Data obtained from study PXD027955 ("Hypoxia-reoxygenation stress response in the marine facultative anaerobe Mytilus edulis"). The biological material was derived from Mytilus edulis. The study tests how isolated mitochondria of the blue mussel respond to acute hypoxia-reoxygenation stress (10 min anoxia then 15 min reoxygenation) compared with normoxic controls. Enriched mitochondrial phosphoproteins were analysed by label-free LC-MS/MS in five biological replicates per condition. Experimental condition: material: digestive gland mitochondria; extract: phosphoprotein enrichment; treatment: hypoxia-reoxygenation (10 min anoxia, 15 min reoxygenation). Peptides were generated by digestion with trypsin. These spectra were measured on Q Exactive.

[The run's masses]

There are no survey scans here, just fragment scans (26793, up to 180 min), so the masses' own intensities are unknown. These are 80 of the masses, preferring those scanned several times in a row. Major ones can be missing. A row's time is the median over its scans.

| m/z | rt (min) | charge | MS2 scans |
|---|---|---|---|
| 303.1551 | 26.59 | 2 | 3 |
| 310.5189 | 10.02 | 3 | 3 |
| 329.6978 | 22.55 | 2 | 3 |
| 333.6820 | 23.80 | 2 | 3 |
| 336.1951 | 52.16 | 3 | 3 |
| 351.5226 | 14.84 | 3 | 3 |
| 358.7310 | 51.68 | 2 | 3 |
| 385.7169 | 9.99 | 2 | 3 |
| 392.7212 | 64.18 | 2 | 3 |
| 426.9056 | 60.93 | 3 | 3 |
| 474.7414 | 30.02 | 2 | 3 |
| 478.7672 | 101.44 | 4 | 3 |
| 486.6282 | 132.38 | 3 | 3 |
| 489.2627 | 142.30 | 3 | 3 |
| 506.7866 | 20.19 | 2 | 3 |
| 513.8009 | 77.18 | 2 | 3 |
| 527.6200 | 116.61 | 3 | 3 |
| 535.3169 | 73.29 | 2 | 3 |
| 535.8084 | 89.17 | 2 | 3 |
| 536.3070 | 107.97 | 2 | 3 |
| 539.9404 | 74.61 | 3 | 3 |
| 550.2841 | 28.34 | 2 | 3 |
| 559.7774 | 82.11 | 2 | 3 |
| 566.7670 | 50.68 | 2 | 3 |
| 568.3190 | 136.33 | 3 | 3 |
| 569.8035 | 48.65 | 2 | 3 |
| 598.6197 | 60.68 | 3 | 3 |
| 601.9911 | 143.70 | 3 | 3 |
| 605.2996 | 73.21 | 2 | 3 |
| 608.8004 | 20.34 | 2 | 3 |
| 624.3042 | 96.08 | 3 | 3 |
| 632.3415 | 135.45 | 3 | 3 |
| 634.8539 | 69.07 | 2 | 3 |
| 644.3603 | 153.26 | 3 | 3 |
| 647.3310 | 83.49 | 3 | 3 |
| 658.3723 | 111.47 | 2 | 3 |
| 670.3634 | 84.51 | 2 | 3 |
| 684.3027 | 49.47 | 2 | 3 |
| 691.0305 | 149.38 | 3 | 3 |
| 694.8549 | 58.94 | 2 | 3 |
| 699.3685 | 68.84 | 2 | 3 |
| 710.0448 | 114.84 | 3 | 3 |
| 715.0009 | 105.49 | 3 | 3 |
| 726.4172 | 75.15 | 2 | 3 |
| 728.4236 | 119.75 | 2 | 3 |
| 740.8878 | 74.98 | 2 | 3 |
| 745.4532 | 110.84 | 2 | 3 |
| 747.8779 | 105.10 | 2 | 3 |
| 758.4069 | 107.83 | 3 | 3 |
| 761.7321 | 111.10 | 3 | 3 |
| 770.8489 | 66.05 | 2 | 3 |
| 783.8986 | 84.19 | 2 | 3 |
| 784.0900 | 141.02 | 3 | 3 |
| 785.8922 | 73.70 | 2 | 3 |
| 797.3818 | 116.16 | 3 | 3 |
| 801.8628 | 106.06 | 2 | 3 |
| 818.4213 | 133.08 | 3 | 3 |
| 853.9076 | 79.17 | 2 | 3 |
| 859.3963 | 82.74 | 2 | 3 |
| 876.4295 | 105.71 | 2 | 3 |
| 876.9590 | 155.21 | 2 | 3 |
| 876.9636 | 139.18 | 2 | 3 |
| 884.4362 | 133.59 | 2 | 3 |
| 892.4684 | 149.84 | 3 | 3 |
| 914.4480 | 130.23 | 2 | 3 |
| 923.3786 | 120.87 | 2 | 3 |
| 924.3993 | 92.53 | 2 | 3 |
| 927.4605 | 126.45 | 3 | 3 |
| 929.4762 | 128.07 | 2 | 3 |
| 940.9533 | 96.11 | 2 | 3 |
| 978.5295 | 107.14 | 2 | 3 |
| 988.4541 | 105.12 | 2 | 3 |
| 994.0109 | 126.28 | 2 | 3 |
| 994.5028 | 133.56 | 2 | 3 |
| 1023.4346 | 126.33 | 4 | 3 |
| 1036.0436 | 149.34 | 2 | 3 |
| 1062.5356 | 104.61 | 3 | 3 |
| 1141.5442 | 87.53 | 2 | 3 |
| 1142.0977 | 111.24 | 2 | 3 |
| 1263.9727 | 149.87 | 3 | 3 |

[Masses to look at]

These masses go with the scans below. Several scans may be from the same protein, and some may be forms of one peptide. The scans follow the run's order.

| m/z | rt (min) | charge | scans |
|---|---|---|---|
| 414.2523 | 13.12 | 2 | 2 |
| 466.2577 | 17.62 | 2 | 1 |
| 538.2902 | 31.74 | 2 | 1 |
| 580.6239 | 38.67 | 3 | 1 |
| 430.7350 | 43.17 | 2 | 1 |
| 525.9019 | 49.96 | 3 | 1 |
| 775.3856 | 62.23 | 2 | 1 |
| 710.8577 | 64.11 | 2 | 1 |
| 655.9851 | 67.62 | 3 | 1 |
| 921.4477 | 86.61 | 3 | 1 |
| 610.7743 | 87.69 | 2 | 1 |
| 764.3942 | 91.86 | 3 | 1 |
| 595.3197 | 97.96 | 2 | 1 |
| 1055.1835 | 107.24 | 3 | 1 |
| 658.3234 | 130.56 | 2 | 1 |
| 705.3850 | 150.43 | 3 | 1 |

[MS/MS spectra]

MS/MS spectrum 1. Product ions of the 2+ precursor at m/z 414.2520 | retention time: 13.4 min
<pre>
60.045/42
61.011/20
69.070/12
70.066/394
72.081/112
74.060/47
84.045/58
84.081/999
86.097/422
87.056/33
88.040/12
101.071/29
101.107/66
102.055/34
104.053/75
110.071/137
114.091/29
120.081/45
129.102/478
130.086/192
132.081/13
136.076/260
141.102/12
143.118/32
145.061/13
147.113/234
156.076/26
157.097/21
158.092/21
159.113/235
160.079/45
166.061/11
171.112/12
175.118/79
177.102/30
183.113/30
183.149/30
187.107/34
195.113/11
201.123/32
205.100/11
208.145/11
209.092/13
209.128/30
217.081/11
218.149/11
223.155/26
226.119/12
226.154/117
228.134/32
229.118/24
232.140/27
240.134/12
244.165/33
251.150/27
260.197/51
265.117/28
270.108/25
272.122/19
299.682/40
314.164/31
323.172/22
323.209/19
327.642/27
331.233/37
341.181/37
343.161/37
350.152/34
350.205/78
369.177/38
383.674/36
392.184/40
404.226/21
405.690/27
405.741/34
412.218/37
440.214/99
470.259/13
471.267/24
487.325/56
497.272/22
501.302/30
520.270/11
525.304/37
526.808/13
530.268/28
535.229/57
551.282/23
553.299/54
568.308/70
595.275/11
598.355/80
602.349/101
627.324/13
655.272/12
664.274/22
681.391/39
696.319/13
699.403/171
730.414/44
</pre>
Ion assignments: 70.066 P immonium; 84.081 K-NH3 immonium; 86.097 L/I immonium; 88.040 D immonium; 101.107 a1+; 129.102 y1-H2O+; 130.086 y1-NH3+; 147.113 y1+; 208.145 b2-H2O+; 209.128 b2-NH3+; 226.154 b2+; 228.134 int GGL; 244.165 y5++; 260.197 y2+; 270.108 int PDG; 323.172 b3-H2O+; 341.181 b3+; 343.161 int DGGL; 350.205 y7++; 405.741 p-NH3++; 440.214 int PDGGL; 487.325 y5+; 551.282 b6-NH3+; 553.299 int PDGGLI; 568.308 b6+; 602.349 y6+; 681.391 b7+; 699.403 y7+
Candidate peptides: {"KPDGGLIK": 0.95}

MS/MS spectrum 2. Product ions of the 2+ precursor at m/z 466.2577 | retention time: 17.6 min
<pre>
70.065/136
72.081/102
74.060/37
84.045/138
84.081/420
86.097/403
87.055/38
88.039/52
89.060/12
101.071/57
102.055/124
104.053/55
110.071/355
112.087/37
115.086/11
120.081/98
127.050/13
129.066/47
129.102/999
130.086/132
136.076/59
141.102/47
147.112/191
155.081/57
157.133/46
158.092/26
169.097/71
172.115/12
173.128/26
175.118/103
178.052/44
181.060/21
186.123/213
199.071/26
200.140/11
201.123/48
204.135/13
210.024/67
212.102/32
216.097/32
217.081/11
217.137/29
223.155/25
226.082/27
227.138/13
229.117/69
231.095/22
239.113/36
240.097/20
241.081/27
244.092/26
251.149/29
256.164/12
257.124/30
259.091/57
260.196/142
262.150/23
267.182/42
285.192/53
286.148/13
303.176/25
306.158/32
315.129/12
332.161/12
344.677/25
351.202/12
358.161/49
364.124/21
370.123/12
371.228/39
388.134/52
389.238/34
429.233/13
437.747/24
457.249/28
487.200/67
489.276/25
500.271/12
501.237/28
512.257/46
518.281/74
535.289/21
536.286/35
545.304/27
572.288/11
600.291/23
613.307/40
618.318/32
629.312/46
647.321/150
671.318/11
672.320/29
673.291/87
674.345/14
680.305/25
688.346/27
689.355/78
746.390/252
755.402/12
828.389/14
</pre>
Ion assignments: 72.081 V immonium; 84.045 E-H2O immonium; 84.081 K-NH3 immonium; 86.097 L/I immonium; 102.055 E immonium; 129.102 y1-H2O+; 130.086 y1-NH3+; 147.112 y1+; 169.097 b2-NH3+; 186.123 b2+; 260.196 y2+; 267.182 b3-H2O+; 285.192 b3+; 358.161 int VEE; 370.123 int EEE-H2O; 371.228 y3-H2O+; 388.134 int EEE; 389.238 y3+; 429.233 y7-NH3++; 437.747 y7++; 457.249 p-H2O++; 487.200 int VEEE; 500.271 y4-H2O+; 518.281 y4+; 629.312 y5-H2O+; 647.321 y5+; 672.320 b6+; 746.390 y6+
Candidate peptides: {"GKVEEELK": 0.99}
Another precursor seems to contribute: NEAENISR (2+), giving 175.118 y1+; 244.092 b2+; 262.150 y2+; 315.129 b3+; 489.276 y4+; 618.318 y5+; 689.355 y6+

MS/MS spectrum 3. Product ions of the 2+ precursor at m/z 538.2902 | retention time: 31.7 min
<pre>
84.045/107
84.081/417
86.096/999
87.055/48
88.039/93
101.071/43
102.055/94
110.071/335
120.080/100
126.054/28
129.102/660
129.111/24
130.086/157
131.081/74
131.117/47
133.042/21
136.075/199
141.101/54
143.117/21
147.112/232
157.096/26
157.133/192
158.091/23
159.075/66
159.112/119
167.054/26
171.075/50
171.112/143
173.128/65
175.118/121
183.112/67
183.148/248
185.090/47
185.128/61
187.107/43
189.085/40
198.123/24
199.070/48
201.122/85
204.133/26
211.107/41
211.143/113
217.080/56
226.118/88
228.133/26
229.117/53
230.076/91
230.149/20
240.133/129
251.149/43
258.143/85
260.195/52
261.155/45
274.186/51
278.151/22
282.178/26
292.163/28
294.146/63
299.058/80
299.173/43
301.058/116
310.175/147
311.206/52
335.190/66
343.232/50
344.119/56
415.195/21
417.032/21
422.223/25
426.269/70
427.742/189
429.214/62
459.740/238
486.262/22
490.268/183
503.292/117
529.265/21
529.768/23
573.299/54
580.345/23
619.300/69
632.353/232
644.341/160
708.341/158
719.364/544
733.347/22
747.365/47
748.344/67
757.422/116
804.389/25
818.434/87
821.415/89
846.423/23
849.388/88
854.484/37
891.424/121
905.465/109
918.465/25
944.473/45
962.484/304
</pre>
Ion assignments: 84.045 E-H2O immonium; 86.096 L/I immonium; 101.071 Q immonium; 102.055 E immonium; 129.111 R immonium; 143.117 a2+; 158.091 y1-NH3+; 171.112 b2+; 175.118 y1+; 230.149 a3+; 240.133 b3-H2O+; 258.143 b3+; 274.186 y2+; 486.262 y4-NH3+; 503.292 y4+; 719.364 y6+; 818.434 y7+; 905.465 y8+; 944.473 y9-H2O+; 962.484 y9+
Candidate peptides: {"IGSVSETQVR": 0.99}

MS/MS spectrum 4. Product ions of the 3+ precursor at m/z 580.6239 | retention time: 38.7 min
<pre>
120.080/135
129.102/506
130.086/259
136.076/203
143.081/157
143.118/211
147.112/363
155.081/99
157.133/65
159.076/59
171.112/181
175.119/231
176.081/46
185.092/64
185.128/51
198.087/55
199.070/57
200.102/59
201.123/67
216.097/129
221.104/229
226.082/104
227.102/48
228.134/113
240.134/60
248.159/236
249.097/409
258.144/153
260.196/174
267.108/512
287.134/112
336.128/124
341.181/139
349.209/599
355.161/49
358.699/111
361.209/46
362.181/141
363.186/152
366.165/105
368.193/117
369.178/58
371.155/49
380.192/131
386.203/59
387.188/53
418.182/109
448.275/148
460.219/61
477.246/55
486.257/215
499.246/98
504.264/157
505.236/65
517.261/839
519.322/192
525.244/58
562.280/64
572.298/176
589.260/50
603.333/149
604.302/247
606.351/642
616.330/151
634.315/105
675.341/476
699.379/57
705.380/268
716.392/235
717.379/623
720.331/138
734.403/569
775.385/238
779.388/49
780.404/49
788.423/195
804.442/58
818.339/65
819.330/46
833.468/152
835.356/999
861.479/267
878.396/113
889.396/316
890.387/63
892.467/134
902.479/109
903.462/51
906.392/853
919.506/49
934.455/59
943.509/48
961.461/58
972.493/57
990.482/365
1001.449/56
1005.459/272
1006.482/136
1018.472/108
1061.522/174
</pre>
Ion assignments: 129.102 y1-H2O+; 130.086 y1-NH3+; 136.076 Y immonium; 147.112 y1+; 240.134 int SAV-H2O; 248.159 y2+; 258.144 int SAV; 287.134 int QSA; 349.209 y3+; 358.699 y7-H2O++; 386.203 int AVQS; 418.182 b7++; 448.275 y4+; 460.219 b4-NH3+; 477.246 b4+; 589.260 b5-NH3+; 606.351 y6+; 716.392 y7-H2O+; 717.379 y7-NH3+; 720.331 b6+; 734.403 y7+; 818.339 b7-NH3+; 833.468 y8+; 835.356 b7+; 878.396 a8+; 906.392 b8+; 1005.459 b9+
Candidate peptides: {"KGYQENDAVQSAVTTK isolated at M+1": 0.99}

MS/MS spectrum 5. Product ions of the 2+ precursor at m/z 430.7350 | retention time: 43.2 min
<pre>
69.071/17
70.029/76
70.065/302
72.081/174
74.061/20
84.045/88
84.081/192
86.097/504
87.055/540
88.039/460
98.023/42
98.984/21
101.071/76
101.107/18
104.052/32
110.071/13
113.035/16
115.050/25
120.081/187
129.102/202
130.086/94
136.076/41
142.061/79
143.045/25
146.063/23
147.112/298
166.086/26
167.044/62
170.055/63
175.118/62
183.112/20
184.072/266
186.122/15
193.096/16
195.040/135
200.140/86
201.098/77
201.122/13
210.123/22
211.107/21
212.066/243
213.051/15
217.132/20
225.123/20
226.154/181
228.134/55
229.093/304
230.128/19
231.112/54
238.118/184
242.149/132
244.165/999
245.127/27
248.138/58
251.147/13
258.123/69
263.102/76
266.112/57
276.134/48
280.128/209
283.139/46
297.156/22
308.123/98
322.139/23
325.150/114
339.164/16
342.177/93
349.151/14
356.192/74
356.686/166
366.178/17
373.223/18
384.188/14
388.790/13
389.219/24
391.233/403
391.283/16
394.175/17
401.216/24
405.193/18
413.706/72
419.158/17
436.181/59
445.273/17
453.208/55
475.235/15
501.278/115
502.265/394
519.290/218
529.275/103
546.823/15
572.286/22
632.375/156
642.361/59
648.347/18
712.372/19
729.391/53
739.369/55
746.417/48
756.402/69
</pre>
Ion assignments: 70.065 P immonium; 84.045 Q-NH3 immonium; 84.081 K-NH3 immonium; 86.097 L/I immonium; 87.055 a1+; 101.071 Q immonium; 101.107 K immonium; 120.081 F immonium; 129.102 y1-H2O+; 130.086 y1-NH3+; 147.112 y1+; 200.140 int NI-CO; 201.098 a2+; 212.066 b2-NH3+; 217.132 int FP-CO; 226.154 y2-H2O+; 228.134 int NI; 229.093 b2+; 242.149 int IQ; 244.165 y2+; 245.127 int FP; 248.138 int QF-CO; 276.134 int QF; 325.150 b3-NH3+; 342.177 b3+; 356.192 int NIQ; 373.223 y3-H2O+; 389.219 int IQF; 391.233 y3+; 453.208 b4-NH3+; 501.278 y4-H2O+; 502.265 y4-NH3+; 519.290 y4+; 632.375 y5+; 729.391 y6-NH3+; 746.417 y6+
Candidate peptides: {"NNIQFPK": 0.99}

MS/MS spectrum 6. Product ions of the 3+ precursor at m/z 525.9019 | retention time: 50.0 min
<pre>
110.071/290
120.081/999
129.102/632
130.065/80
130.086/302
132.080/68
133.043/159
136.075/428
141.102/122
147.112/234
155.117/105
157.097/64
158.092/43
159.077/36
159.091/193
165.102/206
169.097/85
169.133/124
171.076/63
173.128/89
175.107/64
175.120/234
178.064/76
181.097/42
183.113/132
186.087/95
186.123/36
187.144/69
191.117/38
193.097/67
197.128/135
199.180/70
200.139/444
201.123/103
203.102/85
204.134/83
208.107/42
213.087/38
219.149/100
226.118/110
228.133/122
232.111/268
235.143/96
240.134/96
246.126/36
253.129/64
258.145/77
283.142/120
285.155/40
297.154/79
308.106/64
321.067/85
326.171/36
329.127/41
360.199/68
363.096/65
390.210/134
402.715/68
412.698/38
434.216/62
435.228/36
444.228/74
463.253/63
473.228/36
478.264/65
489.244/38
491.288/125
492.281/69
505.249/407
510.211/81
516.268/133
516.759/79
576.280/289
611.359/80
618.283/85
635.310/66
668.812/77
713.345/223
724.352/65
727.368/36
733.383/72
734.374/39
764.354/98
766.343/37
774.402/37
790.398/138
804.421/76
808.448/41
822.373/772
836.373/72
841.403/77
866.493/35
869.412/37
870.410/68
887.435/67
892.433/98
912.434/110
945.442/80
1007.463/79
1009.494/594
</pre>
Ion assignments: 110.071 H immonium; 120.081 F immonium; 133.043 C(cam) immonium; 158.092 y1-NH3+; 159.091 W immonium; 175.120 y1+; 297.154 int PAQ; 308.106 b2+; 390.210 y3+; 412.698 y6-NH3++; 434.216 int PAQH; 505.249 y8++; 576.280 y4+; 713.345 y5+; 841.403 y6+; 912.434 y7+; 1009.494 y8+
Candidate peptides: {"FC[Carbamidomethyl]C[Carbamidomethyl]VPAQHWSQR": 0.99}

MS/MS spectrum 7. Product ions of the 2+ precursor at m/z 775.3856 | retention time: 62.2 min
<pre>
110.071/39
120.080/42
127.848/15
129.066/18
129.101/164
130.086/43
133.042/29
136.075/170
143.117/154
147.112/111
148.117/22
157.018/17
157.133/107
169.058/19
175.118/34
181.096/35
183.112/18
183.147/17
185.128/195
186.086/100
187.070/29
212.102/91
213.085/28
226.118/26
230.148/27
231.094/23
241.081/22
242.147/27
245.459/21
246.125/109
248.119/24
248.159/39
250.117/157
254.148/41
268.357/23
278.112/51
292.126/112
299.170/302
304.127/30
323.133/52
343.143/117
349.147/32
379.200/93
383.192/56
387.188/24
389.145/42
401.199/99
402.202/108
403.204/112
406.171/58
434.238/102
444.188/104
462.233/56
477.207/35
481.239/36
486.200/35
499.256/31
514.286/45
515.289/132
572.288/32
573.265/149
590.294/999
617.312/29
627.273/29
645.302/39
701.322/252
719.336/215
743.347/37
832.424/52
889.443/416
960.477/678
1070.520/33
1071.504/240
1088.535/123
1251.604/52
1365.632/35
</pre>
Ion assignments: 129.066 int AG; 129.101 y1-H2O+; 130.086 y1-NH3+; 136.075 Y immonium; 147.112 y1+; 148.117 y1+ M+1; 157.133 a2+; 185.128 b2+; 186.086 int AN; 212.102 int PN; 230.148 y2-H2O+; 242.147 int AGI; 248.159 y2+; 250.117 int NY-CO; 278.112 int NY; 292.126 int YQ; 299.170 b3+; 343.143 int PNM; 349.147 int ANY; 379.200 y3+; 406.171 int NYQ; 434.238 a4+; 444.188 int PNMT; 462.233 b4+; 477.207 int ANYQ; 572.288 b5-H2O+; 573.265 b5-NH3+; 590.294 b5+; 701.322 b7-NH3+; 719.336 y6+; 832.424 y7+; 889.443 y8+; 960.477 b9+; 1070.520 y10-H2O+; 1071.504 y10-NH3+; 1088.535 y10+; 1251.604 y11+; 1365.632 y12+
Candidate peptides: {"IANYQAGIEPNMTK": 0.99}

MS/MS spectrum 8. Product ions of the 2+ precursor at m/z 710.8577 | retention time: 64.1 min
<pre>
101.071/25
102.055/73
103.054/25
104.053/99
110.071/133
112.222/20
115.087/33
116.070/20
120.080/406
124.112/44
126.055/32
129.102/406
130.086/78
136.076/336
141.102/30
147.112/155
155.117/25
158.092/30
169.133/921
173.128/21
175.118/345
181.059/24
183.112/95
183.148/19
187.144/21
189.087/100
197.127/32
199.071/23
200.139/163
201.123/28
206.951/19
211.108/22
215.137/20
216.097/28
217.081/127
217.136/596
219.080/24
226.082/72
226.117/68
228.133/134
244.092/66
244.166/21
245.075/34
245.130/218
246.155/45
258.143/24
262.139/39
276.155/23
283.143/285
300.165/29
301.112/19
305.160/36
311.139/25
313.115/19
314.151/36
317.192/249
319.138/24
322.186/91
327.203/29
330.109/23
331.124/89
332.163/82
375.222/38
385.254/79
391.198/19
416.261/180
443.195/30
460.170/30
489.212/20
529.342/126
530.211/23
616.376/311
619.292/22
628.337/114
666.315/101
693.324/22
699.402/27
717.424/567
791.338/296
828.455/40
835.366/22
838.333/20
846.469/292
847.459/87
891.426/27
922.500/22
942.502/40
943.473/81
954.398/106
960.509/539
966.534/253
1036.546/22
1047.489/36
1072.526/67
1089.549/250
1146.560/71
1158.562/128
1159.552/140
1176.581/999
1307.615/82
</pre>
Ion assignments: 102.055 E immonium; 104.053 M immonium; 158.092 y1-NH3+; 173.128 int SL-CO; 175.118 y1+; 183.112 int SL-H2O; 189.087 int TS; 199.071 int SE-H2O; 201.123 int SL; 216.097 int EN-CO; 217.081 int SE; 217.136 a2+; 219.080 int MS; 226.082 int EN-H2O; 244.092 int EN; 245.130 b2+; 246.155 y2+; 300.165 y3-NH3+; 313.115 int SEN-H2O; 314.151 b3-H2O+; 317.192 y3+; 331.124 int SEN; 332.163 b3+; 416.261 y4+; 443.195 b4-H2O+; 529.342 y5+; 616.376 y6+; 717.424 y7+; 828.455 y8-H2O+; 846.469 y8+; 942.502 y9-H2O+; 943.473 y9-NH3+; 960.509 y9+; 1072.526 y10-NH3+; 1089.549 y10+; 1158.562 y11-H2O+; 1159.552 y11-NH3+; 1176.581 y11+; 1307.615 y12+
Candidate peptides: {"LMSENETSLVAAR": 0.99}

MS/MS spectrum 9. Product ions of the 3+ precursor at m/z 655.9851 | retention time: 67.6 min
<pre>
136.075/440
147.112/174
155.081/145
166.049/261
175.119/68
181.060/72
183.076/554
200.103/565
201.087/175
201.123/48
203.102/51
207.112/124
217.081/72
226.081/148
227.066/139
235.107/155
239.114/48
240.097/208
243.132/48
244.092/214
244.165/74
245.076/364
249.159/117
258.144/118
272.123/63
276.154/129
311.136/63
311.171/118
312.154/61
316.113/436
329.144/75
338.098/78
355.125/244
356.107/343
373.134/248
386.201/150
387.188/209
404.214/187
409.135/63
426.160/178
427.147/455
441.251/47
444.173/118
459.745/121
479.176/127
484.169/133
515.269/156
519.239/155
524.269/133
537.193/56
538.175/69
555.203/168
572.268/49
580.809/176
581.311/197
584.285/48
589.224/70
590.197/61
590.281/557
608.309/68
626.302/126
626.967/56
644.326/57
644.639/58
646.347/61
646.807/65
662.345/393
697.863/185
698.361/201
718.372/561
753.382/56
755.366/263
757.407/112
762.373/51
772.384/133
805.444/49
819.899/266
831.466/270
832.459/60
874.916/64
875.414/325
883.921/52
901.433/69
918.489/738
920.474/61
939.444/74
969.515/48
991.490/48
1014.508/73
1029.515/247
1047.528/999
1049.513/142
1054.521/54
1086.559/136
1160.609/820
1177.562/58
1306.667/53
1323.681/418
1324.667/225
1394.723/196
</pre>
Ion assignments: 136.075 Y immonium; 147.112 y1+; 183.076 b2-NH3+; 200.103 b2+; 201.087 int EA; 201.123 int SL; 207.112 int AY-CO; 217.081 int ES; 227.066 int DE-H2O; 235.107 int AY; 243.132 int LE; 244.092 int QD; 245.076 int DE; 258.144 y2-H2O+; 276.154 y2+; 311.136 b3-NH3+; 316.113 int DEA; 355.125 int QDE-H2O; 373.134 int QDE; 386.201 y3-H2O+; 387.188 y3-NH3+; 404.214 y3+; 426.160 b4-NH3+; 444.173 int QDEA; 459.745 y8++; 479.176 int DEAY; 515.269 y9-H2O++; 519.239 y4+; 524.269 y9++; 555.203 b5-NH3+; 572.268 y5-H2O+; 580.809 y10++; 581.311 y10++ M+1; 590.281 y5+; 662.345 y11++; 697.863 y12++; 698.361 y12++ M+1; 718.372 y6+; 753.382 y13-H2O++; 762.373 y13++; 819.899 y14++; 831.466 y7+; 874.916 y15-H2O++; 875.414 y15-NH3++; 883.921 y15++; 901.433 b16-H2O++; 918.489 y8+; 939.444 y16-NH3++; 1029.515 y9-H2O+; 1047.528 y9+; 1160.609 y10+; 1306.667 y11-NH3+; 1323.681 y11+; 1394.723 y12+
Candidate peptides: {"AQQDEAYLESLKADQEK": 0.99}

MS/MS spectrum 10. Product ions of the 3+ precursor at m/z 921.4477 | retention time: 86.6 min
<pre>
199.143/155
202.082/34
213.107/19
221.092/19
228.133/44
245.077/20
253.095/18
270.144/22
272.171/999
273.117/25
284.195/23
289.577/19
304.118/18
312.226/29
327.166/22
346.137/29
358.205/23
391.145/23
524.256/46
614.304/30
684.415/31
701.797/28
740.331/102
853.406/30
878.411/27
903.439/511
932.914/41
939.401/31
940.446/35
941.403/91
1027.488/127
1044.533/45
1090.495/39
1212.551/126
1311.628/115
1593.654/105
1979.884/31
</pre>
Ion assignments: 199.143 b2+; 202.082 int SN; 228.133 int NI; 272.171 y2+; 273.117 int SNA; 312.226 b3+; 391.145 int TSSD; 524.256 y4+; 740.331 y6+; 853.406 y7+; 932.914 y17++; 940.446 y8+; 1027.488 y9+; 1212.551 y11+; 1311.628 y12+
Candidate peptides: {"VVLSNASNITSSDYVNASSITDHDPR": 0.90}

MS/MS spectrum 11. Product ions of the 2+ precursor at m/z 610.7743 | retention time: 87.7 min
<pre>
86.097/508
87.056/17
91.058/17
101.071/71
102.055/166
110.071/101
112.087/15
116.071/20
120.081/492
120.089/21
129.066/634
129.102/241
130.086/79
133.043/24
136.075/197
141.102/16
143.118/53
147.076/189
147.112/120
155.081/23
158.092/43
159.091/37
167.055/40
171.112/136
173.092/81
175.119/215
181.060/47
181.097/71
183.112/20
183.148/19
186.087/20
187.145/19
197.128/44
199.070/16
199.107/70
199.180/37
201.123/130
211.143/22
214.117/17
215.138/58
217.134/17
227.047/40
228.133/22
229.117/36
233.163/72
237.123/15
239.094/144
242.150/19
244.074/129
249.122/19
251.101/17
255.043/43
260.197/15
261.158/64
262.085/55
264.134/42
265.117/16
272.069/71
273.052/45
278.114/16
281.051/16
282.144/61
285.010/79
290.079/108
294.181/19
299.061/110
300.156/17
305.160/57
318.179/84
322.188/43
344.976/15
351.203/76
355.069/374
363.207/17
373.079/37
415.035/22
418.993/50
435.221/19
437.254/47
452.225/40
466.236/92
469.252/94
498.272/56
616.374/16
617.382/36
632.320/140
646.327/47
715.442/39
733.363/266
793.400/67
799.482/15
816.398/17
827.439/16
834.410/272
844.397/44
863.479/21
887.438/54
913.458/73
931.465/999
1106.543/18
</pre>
Ion assignments: 102.055 a1+; 112.087 R-NH3 immonium; 120.081 F immonium; 133.043 C(cam) immonium; 136.075 Y immonium; 158.092 y1-NH3+; 175.119 y1+; 262.085 a2+; 272.069 b2-H2O+; 282.144 int PTT-H2O; 290.079 b2+; 300.156 int PTT; 305.160 y2-NH3+; 322.188 y2+; 452.225 y3-NH3+; 466.236 y7++; 469.252 y3+; 632.320 y4+; 733.363 y5+; 816.398 y6-H2O+; 834.410 y6+; 913.458 y7-H2O+; 931.465 y7+
Candidate peptides: {"EC[Carbamidomethyl]PTTYFFR": 0.99}

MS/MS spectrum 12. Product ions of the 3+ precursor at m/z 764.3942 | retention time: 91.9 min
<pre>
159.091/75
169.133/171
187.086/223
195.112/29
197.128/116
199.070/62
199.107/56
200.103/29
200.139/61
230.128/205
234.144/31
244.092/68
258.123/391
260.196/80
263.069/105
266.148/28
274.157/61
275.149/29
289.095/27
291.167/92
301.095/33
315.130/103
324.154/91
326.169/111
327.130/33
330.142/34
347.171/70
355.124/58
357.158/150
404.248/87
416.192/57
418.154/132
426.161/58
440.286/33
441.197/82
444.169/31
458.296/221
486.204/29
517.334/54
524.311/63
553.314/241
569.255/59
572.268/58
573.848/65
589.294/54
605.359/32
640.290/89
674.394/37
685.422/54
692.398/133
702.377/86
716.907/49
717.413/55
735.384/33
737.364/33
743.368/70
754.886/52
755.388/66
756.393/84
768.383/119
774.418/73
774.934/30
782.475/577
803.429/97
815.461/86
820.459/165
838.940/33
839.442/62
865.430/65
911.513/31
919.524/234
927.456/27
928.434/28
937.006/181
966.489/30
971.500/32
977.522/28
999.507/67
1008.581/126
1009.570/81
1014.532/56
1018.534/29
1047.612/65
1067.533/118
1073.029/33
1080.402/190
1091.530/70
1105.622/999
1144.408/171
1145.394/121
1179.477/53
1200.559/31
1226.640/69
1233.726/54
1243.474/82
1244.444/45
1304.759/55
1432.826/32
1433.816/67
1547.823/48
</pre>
Ion assignments: 159.091 W immonium; 200.103 int GAA; 230.128 a2+; 234.144 y2+; 244.092 int N[Deamidated]GA; 258.123 b2+; 266.148 int PPA; 291.167 y3+; 315.130 int N[Deamidated]GAA; 324.154 int PPE; 326.169 int PVE; 357.158 int C[Carbamidomethyl]PV; 404.248 y4+; 418.154 b3+; 441.197 int PVEN[Deamidated]; 444.169 int WC[Carbamidomethyl]P; 517.334 y5+; 553.314 y11++; 569.255 int PVEN[Deamidated]GA; 589.294 int PPEPPA; 685.422 y7+; 716.907 y15++; 717.413 y15++ M+1; 774.418 y16++; 782.475 y8+; 838.940 y17++; 839.442 y17++ M+1; 911.513 y9+; 937.006 y19++; 1008.581 y10+; 1105.622 y11+; 1233.726 y12+; 1304.759 y13+; 1432.826 y15+; 1547.823 y16+
Candidate peptides: {"AWC[Carbamidomethyl]PVEN[Deamidated]GAAKPPEPPALLGSK isolated at M+1": 0.90}

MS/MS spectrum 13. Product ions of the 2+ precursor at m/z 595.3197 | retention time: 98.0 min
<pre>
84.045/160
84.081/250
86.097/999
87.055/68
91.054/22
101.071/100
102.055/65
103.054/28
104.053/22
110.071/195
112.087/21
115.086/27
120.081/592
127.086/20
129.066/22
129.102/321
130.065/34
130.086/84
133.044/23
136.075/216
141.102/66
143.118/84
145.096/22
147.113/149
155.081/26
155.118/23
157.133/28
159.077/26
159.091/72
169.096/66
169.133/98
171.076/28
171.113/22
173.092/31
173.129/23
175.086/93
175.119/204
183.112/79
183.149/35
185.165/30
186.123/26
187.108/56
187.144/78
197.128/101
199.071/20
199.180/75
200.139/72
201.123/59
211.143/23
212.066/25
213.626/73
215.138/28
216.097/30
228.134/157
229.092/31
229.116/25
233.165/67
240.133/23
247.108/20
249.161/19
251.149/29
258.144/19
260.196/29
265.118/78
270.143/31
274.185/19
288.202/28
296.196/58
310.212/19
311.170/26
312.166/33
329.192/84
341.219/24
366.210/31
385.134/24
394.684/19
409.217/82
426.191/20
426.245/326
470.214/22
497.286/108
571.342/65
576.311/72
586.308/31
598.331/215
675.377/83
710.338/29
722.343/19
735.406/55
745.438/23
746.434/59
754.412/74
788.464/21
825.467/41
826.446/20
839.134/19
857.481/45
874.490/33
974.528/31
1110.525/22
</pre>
Ion assignments: none made
Candidate peptides: none found

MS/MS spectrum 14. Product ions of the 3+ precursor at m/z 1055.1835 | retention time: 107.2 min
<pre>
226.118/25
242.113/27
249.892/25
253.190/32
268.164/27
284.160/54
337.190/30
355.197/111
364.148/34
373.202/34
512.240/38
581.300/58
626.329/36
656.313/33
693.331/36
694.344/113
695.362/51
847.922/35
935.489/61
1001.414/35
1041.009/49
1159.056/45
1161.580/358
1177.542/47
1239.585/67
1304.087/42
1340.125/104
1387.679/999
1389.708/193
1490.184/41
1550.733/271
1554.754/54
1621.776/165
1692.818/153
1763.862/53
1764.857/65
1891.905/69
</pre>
Ion assignments: 268.164 b3-H2O+; 355.197 b4-H2O+; 364.148 int AEY; 373.202 b4+; 581.300 y9++; 694.344 y11++; 935.489 y7+; 1161.580 y9+; 1387.679 y11+; 1550.733 y12+; 1621.776 y13+; 1692.818 y14+; 1763.862 y15+; 1764.857 y15+ M+1; 1891.905 y17+
Candidate peptides: {"IATSLAEYAYSTGAAAAYPEPENKEEFIR isolated at M+1": 0.90}

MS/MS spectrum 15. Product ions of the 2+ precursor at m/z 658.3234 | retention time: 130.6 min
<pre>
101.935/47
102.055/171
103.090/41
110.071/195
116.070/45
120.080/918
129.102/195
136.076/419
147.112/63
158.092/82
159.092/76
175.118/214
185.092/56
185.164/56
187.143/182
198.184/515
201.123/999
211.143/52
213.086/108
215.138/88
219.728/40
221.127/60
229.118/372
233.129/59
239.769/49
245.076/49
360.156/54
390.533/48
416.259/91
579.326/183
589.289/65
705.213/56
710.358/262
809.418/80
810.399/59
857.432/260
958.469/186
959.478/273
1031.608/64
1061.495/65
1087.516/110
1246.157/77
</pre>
Ion assignments: 102.055 E immonium; 120.080 F immonium; 136.076 Y immonium; 158.092 y1-NH3+; 175.118 y1+; 201.123 a2+; 229.118 b2+; 416.259 y3+; 579.326 y4+; 710.358 y5+; 857.432 y6+; 958.469 y7+; 1087.516 y8+
Candidate peptides: {"DLETFMYQLR": 0.99}

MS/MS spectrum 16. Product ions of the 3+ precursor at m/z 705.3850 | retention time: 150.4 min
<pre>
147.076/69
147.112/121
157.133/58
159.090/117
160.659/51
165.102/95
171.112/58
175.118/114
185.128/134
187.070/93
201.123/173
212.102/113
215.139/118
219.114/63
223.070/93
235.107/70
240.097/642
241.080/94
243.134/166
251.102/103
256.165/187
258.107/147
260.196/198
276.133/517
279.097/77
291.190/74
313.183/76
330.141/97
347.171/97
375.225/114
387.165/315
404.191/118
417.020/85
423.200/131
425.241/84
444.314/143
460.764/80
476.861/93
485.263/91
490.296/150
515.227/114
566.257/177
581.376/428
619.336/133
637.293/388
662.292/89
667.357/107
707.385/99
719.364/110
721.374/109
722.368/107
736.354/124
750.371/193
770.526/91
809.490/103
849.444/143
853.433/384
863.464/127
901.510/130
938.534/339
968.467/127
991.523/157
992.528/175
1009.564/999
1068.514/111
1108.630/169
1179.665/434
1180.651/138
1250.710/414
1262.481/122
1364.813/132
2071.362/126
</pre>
Ion assignments: 147.112 y1+; 157.133 int AL-CO; 171.112 int AV; 185.128 int AL; 219.114 int FA; 240.097 b2-H2O+; 241.080 b2-NH3+; 256.165 int ALA; 258.107 b2+; 260.196 y2+; 276.133 int QF; 291.190 y5++; 313.183 int AAVA; 347.171 int QFA; 387.165 b3-H2O+; 404.191 int QFQ; 423.200 int FQF; 444.314 y4+; 460.764 y8-H2O++; 515.227 b4-H2O+; 581.376 y5+; 662.292 b5-H2O+; 809.490 y7+; 938.534 y8+; 992.528 y9-NH3+; 1009.564 y9+; 1108.630 y10+; 1179.665 y11+; 1250.710 y12+
Candidate peptides: {"EQFQFALAAVAEEVHAILK": 0.90}

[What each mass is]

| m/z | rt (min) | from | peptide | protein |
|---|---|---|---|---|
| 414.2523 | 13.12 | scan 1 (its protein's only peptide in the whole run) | KPDGGLIK | CCNL (A0A8S3RDD5) (rests on one peptide) |
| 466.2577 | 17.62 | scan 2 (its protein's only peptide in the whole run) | GKVEEELK | HTATIP2 (A0A8S3US28) (rests on one peptide) |
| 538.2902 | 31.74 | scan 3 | IGSVSETQVR | PTPRN (A0A8S3TLW6) |
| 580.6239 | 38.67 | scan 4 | KGYQENDAVQSAVTTK isolated at M+1 | P2RX4 (A0A8S3U425) |
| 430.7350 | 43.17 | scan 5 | NNIQFPK | P2RX4 (A0A8S3U425) |
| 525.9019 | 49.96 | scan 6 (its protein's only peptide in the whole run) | FC[Carbamidomethyl]C[Carbamidomethyl]VPAQHWSQR | NAPEPLD (A0A8S3U3L8) (rests on one peptide) |
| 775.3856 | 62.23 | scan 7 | IANYQAGIEPNMTK | SLC12A4_6 (A0A8S3VH39) |
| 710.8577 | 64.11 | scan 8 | LMSENETSLVAAR | FAF2 (A0A8S3UX99) |
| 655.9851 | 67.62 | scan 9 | AQQDEAYLESLKADQEK | FAF2 (A0A8S3UX99) |
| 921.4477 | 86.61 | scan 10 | VVLSNASNITSSDYVNASSITDHDPR | PTPRN (A0A8S3TLW6) |
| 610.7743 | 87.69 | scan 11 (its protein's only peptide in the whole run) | EC[Carbamidomethyl]PTTYFFR | Thioredoxin domain-containing protein (A0A8S3SY22) (rests on one peptide) |
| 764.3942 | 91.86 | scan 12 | AWC[Carbamidomethyl]PVEN[Deamidated]GAAKPPEPPALLGSK isolated at M+1 | P2RX4 (A0A8S3U425) |
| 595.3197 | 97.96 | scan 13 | no label | - |
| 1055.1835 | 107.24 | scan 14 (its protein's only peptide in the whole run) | IATSLAEYAYSTGAAAAYPEPENKEEFIR isolated at M+1 | E1.1.1.40 (A0A8S3RWZ8) (rests on one peptide) |
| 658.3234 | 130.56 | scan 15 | DLETFMYQLR | SLC12A4_6 (A0A8S3VH39) |
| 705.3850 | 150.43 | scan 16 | EQFQFALAAVAEEVHAILK | PTPRN (A0A8S3TLW6) |

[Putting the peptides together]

- Scans 3, 10 and 16: 3 peptides of PTPRN (MEDL_47293, A0A8S3TLW6). These scans cover residues 612-621, 705-730 and 911-929 of its 933 residues.
- Scans 4, 5 and 12: 3 peptides of P2RX4 (MEDL_50704, A0A8S3U425). These scans cover residues 52-67, 170-191 and 199-205 of its 408 residues.
- Scans 7 and 15: 2 peptides of SLC12A4_6 (MEDL_64406, A0A8S3VH39). These scans cover residues 119-132 and 903-912 of its 1112 residues.
- Scans 8 and 9: 2 peptides of FAF2 (MEDL_60695, A0A8S3UX99). These scans cover residues 266-278 and 292-308 of its 445 residues.